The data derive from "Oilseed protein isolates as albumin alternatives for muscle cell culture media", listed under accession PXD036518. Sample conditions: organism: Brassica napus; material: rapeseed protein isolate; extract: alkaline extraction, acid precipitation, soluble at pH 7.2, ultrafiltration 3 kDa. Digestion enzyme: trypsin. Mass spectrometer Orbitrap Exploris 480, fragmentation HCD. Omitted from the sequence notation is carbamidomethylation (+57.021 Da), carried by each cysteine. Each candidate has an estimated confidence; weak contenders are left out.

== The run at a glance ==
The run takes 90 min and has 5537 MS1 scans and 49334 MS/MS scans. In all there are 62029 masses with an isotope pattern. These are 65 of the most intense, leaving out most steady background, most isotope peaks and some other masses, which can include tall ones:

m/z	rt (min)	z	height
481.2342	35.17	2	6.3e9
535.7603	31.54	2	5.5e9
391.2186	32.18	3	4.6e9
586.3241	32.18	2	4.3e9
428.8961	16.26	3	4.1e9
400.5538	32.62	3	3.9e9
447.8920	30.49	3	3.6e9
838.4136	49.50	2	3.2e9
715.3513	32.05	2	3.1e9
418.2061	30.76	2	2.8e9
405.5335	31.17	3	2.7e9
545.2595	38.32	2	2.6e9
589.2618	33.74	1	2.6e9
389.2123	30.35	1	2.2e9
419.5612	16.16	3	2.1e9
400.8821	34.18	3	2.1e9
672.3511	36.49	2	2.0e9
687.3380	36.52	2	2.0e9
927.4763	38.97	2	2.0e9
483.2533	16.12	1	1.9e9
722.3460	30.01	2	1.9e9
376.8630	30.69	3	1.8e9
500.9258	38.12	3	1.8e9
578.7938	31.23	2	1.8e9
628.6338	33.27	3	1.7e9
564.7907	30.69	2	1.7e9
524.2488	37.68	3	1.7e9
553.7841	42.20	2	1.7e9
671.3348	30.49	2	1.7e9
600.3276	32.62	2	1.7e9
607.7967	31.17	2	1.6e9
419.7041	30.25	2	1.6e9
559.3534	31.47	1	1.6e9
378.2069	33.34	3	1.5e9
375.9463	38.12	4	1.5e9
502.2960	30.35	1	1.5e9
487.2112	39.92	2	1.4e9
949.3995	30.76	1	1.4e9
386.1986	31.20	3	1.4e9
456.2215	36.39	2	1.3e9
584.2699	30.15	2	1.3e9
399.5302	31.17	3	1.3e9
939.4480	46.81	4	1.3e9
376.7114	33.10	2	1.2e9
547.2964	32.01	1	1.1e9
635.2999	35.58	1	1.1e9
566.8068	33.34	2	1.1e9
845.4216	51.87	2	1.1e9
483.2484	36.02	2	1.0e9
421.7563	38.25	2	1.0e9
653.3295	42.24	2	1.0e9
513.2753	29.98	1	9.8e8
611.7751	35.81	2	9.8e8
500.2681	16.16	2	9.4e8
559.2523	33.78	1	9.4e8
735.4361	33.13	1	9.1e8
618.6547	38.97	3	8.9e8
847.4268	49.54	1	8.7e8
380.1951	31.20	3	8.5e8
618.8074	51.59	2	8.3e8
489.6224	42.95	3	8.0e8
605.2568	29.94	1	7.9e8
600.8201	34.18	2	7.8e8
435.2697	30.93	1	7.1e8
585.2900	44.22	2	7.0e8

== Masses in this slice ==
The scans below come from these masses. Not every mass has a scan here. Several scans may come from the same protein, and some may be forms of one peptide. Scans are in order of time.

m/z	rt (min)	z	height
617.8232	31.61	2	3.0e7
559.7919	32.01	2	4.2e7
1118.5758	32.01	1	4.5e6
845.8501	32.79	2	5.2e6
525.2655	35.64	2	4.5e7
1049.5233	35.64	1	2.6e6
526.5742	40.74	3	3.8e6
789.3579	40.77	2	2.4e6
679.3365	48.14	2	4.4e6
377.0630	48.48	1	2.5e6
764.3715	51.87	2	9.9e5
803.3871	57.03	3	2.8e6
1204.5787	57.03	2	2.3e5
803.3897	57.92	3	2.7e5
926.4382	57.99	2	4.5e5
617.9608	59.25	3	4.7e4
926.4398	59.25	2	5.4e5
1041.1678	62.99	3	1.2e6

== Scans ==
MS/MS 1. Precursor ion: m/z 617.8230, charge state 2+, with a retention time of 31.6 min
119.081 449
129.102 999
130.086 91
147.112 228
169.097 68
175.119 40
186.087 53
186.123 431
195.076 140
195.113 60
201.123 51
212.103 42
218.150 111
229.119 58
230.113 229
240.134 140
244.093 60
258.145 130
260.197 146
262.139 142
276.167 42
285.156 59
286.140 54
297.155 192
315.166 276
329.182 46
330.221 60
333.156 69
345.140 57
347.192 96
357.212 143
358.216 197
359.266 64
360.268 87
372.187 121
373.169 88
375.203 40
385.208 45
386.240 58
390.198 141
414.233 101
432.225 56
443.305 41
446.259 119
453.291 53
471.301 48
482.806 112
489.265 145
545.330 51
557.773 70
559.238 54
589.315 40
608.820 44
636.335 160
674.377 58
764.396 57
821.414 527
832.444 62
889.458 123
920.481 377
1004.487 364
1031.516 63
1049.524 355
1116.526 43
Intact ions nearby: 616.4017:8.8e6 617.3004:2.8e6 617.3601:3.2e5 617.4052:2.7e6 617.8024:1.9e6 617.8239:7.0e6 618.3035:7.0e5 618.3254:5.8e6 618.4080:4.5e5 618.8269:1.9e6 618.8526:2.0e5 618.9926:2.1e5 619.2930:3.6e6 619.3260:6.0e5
Marked peaks: 129.10 y1-H2O+, 821.41 y7+, 186.12 b2+, 920.48 y8+, 1049.52 y9+, 315.17 b3+, 147.11 y1+, 297.16 b3-H2O+, 636.34 y5+, 489.27 y4+, 357.21 int. KEV, 262.14 y2+, 390.20 y3+, 240.13 int. KE-H2O, 258.15 int. KE, 372.19 y3-H2O+, 414.23 b4+, 130.09 y1-NH3+, 373.17 y3-NH3+, 333.16 int. GQF, 169.10 b2-NH3+, 1031.52 y9-H2O+, 244.09 int. QD, 285.16 int. VGQ, 229.12 int. EV, 386.24 a4+, 764.40 y6+, 432.23 int. VGQF, 286.14 int. EVG, 186.09 int. GQ, 201.12 int. EV-CO, 608.82 prec-H2O++, 589.32 y10++, 375.20 int. QFV
Call: GKEVGQFVQDK (firm, 99%)

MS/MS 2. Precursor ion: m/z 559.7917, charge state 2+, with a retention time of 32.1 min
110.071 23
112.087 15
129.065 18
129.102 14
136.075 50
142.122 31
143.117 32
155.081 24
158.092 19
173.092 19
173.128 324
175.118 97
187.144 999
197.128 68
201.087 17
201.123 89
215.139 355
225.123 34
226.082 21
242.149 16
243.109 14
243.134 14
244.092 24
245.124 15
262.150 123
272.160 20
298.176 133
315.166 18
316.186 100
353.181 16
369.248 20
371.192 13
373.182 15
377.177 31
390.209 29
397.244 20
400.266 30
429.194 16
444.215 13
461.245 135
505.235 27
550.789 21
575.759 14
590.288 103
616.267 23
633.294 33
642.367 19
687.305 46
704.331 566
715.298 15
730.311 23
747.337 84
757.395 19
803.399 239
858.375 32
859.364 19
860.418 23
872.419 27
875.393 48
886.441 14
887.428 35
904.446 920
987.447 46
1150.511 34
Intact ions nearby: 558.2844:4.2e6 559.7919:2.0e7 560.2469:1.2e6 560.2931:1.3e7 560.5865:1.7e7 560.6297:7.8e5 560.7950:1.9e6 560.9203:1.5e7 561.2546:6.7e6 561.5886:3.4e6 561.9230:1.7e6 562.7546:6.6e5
Marked peaks: 187.14 a2+, 904.45 y8+, 704.33 y6+, 215.14 b2+, 803.40 y7+, 461.25 y4+, 298.18 b3-H2O+, 262.15 y2+, 590.29 y5+, 316.19 b3+, 175.12 y1+, 197.13 b2-H2O+, 687.31 y6-NH3+, 887.43 y8-NH3+, 390.21 y3+, 244.09 int. NE, 226.08 int. NE-H2O, 550.79 prec-H2O++, 397.24 b4-H2O+, 173.09 int. EA-CO, 158.09 y1-NH3+, 315.17 int. TVN, 201.09 int. EA, 373.18 y3-NH3+, 112.09 Imm-R-NH3, 245.12 y2-NH3+, 886.44 y8-H2O+, 444.22 y4-NH3+
Call: TITVNEAQSR (firm, 99%)
Further peaks fit a co-eluting peptide: SIEAEYDDDQNPKR (3+, m/z 560.59): 201.12 b2+, 400.27 y3+, 642.37 y5+, 757.40 y6+, 872.42 y7+, 987.45 y8+, 1150.51 y9+

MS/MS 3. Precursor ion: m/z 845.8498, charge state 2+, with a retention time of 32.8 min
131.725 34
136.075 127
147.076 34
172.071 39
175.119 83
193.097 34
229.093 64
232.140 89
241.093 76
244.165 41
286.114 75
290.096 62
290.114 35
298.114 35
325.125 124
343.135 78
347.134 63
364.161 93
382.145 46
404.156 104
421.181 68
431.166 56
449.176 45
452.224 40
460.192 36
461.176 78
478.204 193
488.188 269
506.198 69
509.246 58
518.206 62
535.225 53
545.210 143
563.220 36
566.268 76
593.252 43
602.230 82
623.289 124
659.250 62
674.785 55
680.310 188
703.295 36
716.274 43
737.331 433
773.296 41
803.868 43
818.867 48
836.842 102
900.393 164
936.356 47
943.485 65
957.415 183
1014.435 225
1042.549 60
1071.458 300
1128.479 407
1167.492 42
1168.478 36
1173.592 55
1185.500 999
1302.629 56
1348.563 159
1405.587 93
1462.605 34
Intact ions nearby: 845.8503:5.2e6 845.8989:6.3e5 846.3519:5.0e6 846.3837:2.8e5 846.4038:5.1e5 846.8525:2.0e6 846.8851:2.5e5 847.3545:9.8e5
Marked peaks: 1185.50 y15+, 737.33 y9+, 1128.48 y14+, 1071.46 y13+, 488.19 b7-H2O+, 1014.44 y12+, 478.20 a7+, 680.31 y8+, 957.42 y11+, 900.39 y10+, 1348.56 y16+, 545.21 b8-H2O+, 136.08 Imm-Y, 623.29 y7+, 325.13 b6-H2O+, 836.84 prec-H2O++, 1405.59 y17+, 232.14 y2+, 175.12 y1+, 602.23 b9-H2O+, 343.14 b6+, 566.27 y6+, 286.11 b5+, 506.20 b7+, 229.09 b4+, 659.25 b10-H2O+, 509.25 y5+, 674.79 y16++, 535.23 a8+, 936.36 b13-H2O+, 593.25 y15++, 716.27 b11-H2O+, 773.30 b12-H2O+, 452.22 y4+, 172.07 b3+, 703.30 y17++, 1168.48 y15-NH3+, 563.22 b8+, 1462.61 y18+
Call: GGGGGGYGGGGGYGGGGGGYGR (firm, 99%)

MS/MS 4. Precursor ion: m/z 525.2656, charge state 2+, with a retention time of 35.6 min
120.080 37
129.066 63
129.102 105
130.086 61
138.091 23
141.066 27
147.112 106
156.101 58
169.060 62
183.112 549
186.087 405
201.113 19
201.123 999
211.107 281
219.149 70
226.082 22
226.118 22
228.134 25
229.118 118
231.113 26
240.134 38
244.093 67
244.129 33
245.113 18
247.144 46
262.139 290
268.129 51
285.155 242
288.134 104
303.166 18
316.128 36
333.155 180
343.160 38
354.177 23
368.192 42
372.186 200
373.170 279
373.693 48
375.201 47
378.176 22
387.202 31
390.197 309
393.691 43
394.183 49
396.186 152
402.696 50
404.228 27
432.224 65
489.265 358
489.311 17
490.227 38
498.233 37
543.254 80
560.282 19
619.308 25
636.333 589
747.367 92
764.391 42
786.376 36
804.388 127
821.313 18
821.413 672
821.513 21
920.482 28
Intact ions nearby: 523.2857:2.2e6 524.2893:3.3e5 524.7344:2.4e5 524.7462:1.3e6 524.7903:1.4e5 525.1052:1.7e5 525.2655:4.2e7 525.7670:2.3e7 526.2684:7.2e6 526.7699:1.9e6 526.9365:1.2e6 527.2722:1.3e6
Compared with scan 1, the neutral mass is about 185.11 Da lighter. Shared peaks include scan 1's y1+, y2+, y3+, y4+, y5+, y6+, y7+ and y8+. Shifted by that mass: that scan's b4+ to 229.12 (b2+ here).
Marked peaks: 201.12 a2+, 821.41 y7+, 636.33 y5+, 186.09 int. GQ, 489.27 y4+, 390.20 y3+, 262.14 y2+, 211.11 b2-H2O+, 373.17 y3-NH3+, 285.16 int. VGQ, 372.19 y3-H2O+, 333.16 int. GQF, 396.19 b4-H2O+, 804.39 y7-NH3+, 229.12 b2+, 147.11 y1+, 129.10 y1-H2O+, 747.37 y6-NH3+, 543.25 b5-H2O+, 219.15 int. FV-CO, 244.09 int. QD, 432.22 int. VGQF, 130.09 y1-NH3+, 268.13 b3-H2O+, 402.70 y7-NH3++, 373.69 y6-H2O++, 375.20 int. QFV, 247.14 int. FV, 764.39 y6+, 343.16 int. VQD, 490.23 int. FVQD, 120.08 Imm-F, 244.13 y2-H2O+, 920.48 y8+, 619.31 y5-NH3+, 228.13 int. VQ, 245.11 y2-NH3+
Call: EVGQFVQDK (firm, 99%)

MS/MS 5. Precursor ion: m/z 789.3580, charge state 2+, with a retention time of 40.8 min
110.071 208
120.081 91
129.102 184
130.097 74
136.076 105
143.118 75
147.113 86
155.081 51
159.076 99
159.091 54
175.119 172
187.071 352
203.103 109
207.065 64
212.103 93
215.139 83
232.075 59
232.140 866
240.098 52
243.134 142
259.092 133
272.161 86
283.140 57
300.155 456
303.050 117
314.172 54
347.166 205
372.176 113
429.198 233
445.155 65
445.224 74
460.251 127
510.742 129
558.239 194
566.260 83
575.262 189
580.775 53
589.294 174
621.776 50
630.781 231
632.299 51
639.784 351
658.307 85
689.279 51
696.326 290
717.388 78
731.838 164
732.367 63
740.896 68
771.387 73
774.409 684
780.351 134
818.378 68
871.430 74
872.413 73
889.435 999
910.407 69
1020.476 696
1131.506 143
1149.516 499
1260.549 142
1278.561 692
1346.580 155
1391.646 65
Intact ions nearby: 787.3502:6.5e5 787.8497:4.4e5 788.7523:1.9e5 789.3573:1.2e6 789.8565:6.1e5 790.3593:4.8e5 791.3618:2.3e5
Marked peaks: 889.44 y8+, 232.14 y2+, 1020.48 y9+, 1278.56 y11+, 774.41 y7+, 1149.52 y10+, 300.16 b3+, 187.07 b2+, 639.78 y11++, 696.33 y12++, 429.20 b4+, 630.78 y11-H2O++, 347.17 y3+, 558.24 b5+, 575.26 y10++, 589.29 y5+, 175.12 y1+, 731.84 y13++, 1346.58 b12+, 1131.51 y10-H2O+, 243.13 int. IE, 1260.55 y11-H2O+, 780.35 prec-H2O++, 259.09 int. EE, 510.74 y9++, 460.25 y4+, 372.18 int. IEE, 159.08 a2+, 272.16 a3+, 566.26 y10-H2O++, 215.14 int. IE-CO, 717.39 y6+, 445.22 y8++, 871.43 y8-H2O+, 872.41 y8-NH3+, 1391.65 y12+, 314.17 int. AIE, 689.28 b6+
Call: DAIEEMN[Deamidated]GKELDGR (firm, 99%)

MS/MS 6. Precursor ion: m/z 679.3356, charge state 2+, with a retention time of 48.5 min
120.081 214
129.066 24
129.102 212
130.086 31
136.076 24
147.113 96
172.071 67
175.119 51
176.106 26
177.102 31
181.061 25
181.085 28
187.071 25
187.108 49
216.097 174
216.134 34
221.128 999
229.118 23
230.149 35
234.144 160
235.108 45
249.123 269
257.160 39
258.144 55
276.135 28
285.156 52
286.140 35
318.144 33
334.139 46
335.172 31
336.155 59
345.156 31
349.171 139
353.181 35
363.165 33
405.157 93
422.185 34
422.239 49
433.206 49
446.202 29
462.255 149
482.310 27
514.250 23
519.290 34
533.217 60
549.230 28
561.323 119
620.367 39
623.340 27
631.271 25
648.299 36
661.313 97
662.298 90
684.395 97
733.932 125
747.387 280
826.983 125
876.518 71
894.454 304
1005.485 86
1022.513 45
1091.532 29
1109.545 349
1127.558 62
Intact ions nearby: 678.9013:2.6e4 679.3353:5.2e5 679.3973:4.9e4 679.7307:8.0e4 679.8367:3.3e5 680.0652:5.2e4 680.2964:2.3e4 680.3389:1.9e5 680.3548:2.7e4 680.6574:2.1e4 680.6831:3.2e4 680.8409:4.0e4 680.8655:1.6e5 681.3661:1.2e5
Marked peaks: 221.13 a2+, 1109.55 y10+, 894.45 y8+, 747.39 y7+, 249.12 b2+, 120.08 Imm-F, 129.10 y1-H2O+, 216.10 int. SQ, 234.14 y2+, 462.26 y4+, 349.17 y3+, 561.32 y5+, 147.11 y1+, 1005.49 y9-NH3+, 336.16 b3+, 433.21 int. FGEV, 334.14 int. FGE, 1022.51 y9+, 235.11 int. FS, 286.14 int. GEV, 216.13 y2-H2O+, 363.17 int. FSQ, 318.14 b3-H2O+, 130.09 y1-NH3+, 345.16 int. FSQ-H2O, 1091.53 y10-H2O+, 446.20 b4-H2O+, 276.14 int. QF, 187.07 int. GE, 229.12 int. EV
Call: TFSQFGEVIDSK (firm, 99%)

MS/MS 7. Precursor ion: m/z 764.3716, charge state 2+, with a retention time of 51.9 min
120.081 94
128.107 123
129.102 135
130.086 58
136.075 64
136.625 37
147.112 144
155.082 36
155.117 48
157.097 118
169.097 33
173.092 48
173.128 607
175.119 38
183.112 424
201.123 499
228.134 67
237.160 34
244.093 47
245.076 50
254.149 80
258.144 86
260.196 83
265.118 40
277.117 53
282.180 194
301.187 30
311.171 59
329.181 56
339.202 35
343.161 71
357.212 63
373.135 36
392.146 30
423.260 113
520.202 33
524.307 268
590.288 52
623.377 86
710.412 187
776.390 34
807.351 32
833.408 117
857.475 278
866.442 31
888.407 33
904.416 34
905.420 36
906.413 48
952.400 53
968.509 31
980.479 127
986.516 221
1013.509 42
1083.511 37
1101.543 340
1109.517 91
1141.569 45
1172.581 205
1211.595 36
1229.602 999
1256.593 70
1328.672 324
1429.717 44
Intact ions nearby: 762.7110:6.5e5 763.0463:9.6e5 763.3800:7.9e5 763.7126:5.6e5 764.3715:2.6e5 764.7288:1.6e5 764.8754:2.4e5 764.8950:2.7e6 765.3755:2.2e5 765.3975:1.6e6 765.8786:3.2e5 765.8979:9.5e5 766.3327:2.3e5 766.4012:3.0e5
Marked peaks: 980.48 y10+, 833.41 y9+, 120.08 Imm-F, 1109.52 y11+, 254.15 b3-H2O+, 1256.59 y12+, 590.29 y6+, 173.09 b2+, 175.12 y1+, 155.08 b2-H2O+, 776.39 y8+
Call: ATVFEFGSVAATGDR (good, 90%)
Further peaks fit a co-eluting peptide: VTVGADEFSVTYIK (2+, m/z 764.90): 147.11 y1+, 201.12 b2+, 260.20 y2+, 357.21 b4+, 423.26 y3+, 524.31 y4+, 623.38 y5+, 710.41 y6+, 857.48 y7+, 906.41 b9+, 986.52 y8+, 1101.54 y9+, 1172.58 y10+, 1229.60 y11+, 1328.67 y12+, 1429.72 y13+

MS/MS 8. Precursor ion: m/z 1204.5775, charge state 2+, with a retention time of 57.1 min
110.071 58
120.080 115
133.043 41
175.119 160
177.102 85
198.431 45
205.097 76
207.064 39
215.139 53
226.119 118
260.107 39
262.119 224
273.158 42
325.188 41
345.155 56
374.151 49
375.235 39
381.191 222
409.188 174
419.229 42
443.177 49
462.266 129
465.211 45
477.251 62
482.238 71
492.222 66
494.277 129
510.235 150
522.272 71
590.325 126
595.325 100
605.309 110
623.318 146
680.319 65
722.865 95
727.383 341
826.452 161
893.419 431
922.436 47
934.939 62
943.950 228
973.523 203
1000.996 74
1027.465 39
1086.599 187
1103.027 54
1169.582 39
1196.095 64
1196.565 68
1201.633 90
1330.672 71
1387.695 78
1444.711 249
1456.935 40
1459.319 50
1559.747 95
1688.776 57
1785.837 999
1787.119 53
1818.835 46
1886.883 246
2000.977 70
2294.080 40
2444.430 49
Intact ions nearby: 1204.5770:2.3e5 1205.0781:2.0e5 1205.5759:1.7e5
Marked peaks: 1785.84 y16+, 893.42 y16++, 727.38 y6+, 1444.71 y13+, 1886.88 y17+, 943.95 y17++, 262.12 b3+, 381.19 a4+, 973.52 y8+, 1086.60 y9+, 409.19 b4+, 826.45 y7+, 175.12 y1+, 623.32 b6+, 494.28 a5+, 462.27 y4+, 590.33 y5+, 120.08 Imm-F, 605.31 b6-H2O+, 595.33 a6+, 722.87 y13++, 1559.75 y14+, 1201.63 y10+, 177.10 a2+, 1387.70 y12+, 205.10 b2+, 522.27 b5+, 1330.67 y11+, 934.94 y17-H2O++, 110.07 Imm-H, 1688.78 y15+, 215.14 int. IT, 443.18 int. TPED, 1818.84 b17+, 419.23 int. GFIT, 375.24 y3+
Call: GFGFITPEDGGEDLFVHQSSIR (firm, 99%)

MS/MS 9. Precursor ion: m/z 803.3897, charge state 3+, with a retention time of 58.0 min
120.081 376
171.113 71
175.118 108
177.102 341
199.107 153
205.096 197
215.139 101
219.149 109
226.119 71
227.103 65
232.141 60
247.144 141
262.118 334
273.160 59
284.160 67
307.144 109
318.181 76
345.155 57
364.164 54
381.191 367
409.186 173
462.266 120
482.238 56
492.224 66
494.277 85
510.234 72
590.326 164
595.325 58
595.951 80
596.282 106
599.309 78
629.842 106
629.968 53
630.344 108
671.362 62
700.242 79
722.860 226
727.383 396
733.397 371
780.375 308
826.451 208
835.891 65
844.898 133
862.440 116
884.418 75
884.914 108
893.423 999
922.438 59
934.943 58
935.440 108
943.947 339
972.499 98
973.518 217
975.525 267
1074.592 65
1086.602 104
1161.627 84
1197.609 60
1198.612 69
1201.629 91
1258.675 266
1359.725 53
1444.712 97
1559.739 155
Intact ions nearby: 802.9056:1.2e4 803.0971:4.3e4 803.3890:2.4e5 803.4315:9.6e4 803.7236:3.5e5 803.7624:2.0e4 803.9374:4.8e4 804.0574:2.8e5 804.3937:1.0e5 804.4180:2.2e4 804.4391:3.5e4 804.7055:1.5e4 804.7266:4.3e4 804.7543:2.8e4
Same neutral mass as scan 8, at another charge. The peaks in common include scan 8's y8+, y9+, y10+, y13+, y13++, y14+, y16++ and y17++.
Marked peaks: 893.42 y16++, 727.38 y6+, 120.08 Imm-F, 381.19 a4+, 177.10 a2+, 943.95 y17++, 262.12 b3+, 780.38 y14++, 722.86 y13++, 973.52 y8+, 826.45 y7+, 205.10 b2+, 409.19 b4+, 590.33 y5+, 1559.74 y14+, 199.11 int. TP, 844.90 y15++, 462.27 y4+, 884.91 y16-NH3++, 935.44 y17-NH3++, 175.12 y1+, 1086.60 y9+, 215.14 int. IT, 1444.71 y13+, 1201.63 y10+, 318.18 int. GFI, 884.42 y16-H2O++, 171.11 int. TP-CO, 227.10 int. PE, 835.89 y15-H2O++, 934.94 y17-H2O++
Call: GFGFITPEDGGEDLFVHQSSIR (firm, 99%)
Further peaks fit a co-eluting peptide: VFTPSVIEPSFGIGR (2+, m/z 803.43): 232.14 y2+, 247.14 b2+, 733.40 y7+, 862.44 y8+, 975.53 y9+, 1074.59 y10+, 1161.63 y11+, 1258.68 y12+, 1359.73 y13+

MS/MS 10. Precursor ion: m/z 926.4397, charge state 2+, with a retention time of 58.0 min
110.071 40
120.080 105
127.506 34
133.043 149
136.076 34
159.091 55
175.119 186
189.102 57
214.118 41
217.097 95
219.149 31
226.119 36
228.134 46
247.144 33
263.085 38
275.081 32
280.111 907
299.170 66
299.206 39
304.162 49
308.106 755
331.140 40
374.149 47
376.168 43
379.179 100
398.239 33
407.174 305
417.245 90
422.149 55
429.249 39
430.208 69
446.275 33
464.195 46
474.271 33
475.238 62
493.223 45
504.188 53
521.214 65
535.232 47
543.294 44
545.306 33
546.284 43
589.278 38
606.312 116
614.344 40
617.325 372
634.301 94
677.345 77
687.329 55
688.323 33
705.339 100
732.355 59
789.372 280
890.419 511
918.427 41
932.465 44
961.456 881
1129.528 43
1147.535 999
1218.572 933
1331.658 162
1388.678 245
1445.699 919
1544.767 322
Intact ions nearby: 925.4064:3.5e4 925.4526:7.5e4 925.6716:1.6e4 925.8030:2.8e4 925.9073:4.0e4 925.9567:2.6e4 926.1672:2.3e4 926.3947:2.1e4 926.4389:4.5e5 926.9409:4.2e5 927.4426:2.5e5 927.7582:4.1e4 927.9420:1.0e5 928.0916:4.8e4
Marked peaks: 1147.54 y10+, 1218.57 y11+, 1445.70 y14+, 280.11 a2+, 961.46 y9+, 308.11 b2+, 890.42 y8+, 617.33 y5+, 1544.77 y15+, 407.17 b3+, 789.37 y7+, 1388.68 y13+, 175.12 y1+, 1331.66 y12+, 133.04 a1+, 120.08 Imm-F, 379.18 a3+, 705.34 b7+, 634.30 b6+, 417.25 y3+, 677.35 a7+, 430.21 int. AWAT, 299.17 int. GGLA, 521.21 b5+, 732.36 y6+, 687.33 b7-H2O+, 159.09 Imm-W, 304.16 y2+, 464.20 b4+, 228.13 int. GGL, 493.22 a5+, 1129.53 y10-H2O+, 546.28 y4+, 214.12 int. VGG, 247.14 int. FV, 219.15 int. FV-CO
Call: CFVGGLAWATGDAELER (firm, 99%)

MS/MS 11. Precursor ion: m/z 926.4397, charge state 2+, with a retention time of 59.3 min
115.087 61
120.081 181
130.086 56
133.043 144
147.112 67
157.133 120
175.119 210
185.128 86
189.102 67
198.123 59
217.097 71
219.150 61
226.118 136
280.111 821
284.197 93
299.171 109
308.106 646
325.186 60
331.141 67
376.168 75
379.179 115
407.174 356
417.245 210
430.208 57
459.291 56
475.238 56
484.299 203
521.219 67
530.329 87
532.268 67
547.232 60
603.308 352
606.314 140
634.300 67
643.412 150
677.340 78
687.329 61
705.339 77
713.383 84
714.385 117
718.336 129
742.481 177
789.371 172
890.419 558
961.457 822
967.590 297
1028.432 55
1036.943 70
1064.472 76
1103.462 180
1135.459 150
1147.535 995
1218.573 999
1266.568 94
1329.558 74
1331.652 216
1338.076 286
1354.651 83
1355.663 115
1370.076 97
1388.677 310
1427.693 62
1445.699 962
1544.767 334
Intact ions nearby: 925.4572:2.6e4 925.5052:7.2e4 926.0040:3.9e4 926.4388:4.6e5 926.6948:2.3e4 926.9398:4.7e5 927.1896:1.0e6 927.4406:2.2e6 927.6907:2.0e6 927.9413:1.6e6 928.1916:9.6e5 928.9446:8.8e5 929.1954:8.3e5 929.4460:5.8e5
Marked peaks: 1218.57 y11+, 1147.54 y10+, 1445.70 y14+, 961.46 y9+, 280.11 a2+, 308.11 b2+, 890.42 y8+, 407.17 b3+, 603.31 y5+, 1544.77 y15+, 1388.68 y13+, 1331.65 y12+, 417.25 y3+, 175.12 y1+, 120.08 Imm-F, 789.37 y7+, 133.04 a1+, 718.34 y6+, 157.13 int. LA-CO, 379.18 a3+, 299.17 int. GGLA, 185.13 int. LA, 677.34 a7+, 705.34 b7+, 532.27 y4+, 634.30 b6+, 521.22 b5+, 1427.69 y14-H2O+, 687.33 b7-H2O+, 430.21 int. AWAT
Call: CFVGGLAWATADADLER (firm, 99%)

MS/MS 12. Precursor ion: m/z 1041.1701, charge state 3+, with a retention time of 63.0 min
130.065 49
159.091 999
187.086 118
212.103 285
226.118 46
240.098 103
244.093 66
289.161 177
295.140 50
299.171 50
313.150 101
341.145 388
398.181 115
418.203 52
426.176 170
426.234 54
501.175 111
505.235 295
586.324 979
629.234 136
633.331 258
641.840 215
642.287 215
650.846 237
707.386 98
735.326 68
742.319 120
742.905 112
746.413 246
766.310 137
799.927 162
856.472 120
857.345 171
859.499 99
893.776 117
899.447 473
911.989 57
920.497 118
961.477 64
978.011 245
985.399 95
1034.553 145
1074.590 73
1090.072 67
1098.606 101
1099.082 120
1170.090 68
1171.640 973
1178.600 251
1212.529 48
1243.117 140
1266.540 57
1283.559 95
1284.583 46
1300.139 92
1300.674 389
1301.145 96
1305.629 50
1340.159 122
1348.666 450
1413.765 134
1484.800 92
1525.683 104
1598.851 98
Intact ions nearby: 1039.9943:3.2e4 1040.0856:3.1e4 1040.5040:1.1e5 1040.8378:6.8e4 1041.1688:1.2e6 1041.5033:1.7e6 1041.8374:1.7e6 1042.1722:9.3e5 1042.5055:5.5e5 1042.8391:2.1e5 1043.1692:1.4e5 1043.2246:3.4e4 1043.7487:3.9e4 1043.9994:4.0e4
Marked peaks: 341.15 y7++, 289.16 y3+, 1212.53 y13+
Call: AIEVTGPDGAPVQGTSRGSAGGRGGFGGDGYGGR via the M+1 peak (tentative, 50%)

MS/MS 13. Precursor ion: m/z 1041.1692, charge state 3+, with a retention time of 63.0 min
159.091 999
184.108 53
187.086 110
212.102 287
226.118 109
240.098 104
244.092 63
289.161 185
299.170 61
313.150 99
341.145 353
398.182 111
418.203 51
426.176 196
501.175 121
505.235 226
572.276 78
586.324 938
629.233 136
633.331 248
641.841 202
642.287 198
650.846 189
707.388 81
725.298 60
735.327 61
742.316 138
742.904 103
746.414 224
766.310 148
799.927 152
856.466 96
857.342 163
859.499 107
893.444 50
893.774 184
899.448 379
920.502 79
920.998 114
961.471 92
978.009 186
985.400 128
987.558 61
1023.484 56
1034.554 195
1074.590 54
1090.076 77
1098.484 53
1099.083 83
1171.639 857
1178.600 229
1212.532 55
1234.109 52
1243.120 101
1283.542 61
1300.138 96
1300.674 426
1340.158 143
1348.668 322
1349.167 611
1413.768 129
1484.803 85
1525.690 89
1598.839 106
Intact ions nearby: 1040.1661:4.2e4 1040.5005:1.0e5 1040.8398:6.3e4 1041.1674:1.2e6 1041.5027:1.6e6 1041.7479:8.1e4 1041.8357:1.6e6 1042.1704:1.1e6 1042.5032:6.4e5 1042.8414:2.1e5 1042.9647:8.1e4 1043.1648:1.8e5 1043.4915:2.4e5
Marked peaks: 341.15 y7++, 289.16 y3+, 1212.53 y13+, 893.44 b10-H2O+
Call: AIEVTGPDGAPVQGTSRGSAGGRGGFGGDGYGGR via the M+1 peak (tentative, 50%)

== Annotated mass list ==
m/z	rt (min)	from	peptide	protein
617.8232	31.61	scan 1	GKEVGQFVQDK	Oleosin S4-4 (C3S7F5)
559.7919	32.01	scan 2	TITVNEAQSR	GRP10
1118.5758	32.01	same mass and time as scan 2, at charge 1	TITVNEAQSR	GRP10
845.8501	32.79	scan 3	GGGGGGYGGGGGYGGGGGGYGR	a variant or close relative of GRP10
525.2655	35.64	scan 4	EVGQFVQDK	Oleosin S4-4 (C3S7F5)
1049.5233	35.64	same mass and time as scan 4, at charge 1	EVGQFVQDK	Oleosin S4-4 (C3S7F5)
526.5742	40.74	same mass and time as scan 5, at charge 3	DAIEEMN[Deamidated]GKELDGR	a variant or close relative of GRP10
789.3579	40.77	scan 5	DAIEEMN[Deamidated]GKELDGR	a variant or close relative of GRP10
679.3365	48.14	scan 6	TFSQFGEVIDSK	GRP10
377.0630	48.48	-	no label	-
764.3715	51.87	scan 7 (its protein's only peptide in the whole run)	ATVFEFGSVAATGDR	hypothetical protein (A0A816YSE7) (rests on one peptide)
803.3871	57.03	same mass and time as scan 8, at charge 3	GFGFITPEDGGEDLFVHQSSIR	hypothetical protein (A0A816YKA3)
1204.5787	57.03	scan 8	GFGFITPEDGGEDLFVHQSSIR	hypothetical protein (A0A816YKA3)
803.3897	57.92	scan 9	GFGFITPEDGGEDLFVHQSSIR	hypothetical protein (A0A816YKA3)
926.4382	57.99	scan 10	CFVGGLAWATGDAELER	GRP10
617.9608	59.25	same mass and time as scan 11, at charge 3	CFVGGLAWATADADLER	a variant or close relative of GRP10
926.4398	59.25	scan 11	CFVGGLAWATADADLER	a variant or close relative of GRP10
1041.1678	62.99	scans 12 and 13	AIEVTGPDGAPVQGTSRGSAGGRGGFGGDGYGGR via the M+1 peak (uncertain)	hypothetical protein (A0A816YKA3), if the peptide is right

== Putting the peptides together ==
- Scans 1 and 4: 2 peptides of Oleosin S4-4 (S4, C3S7F5). These scans cover residues 177-187 of its 220 residues.
- Scans 2, 3, 5, 6, 10 and 11: 6 peptides of Glycine-rich RNA-binding protein 10 (GRP10, Q05966) or of its close relatives.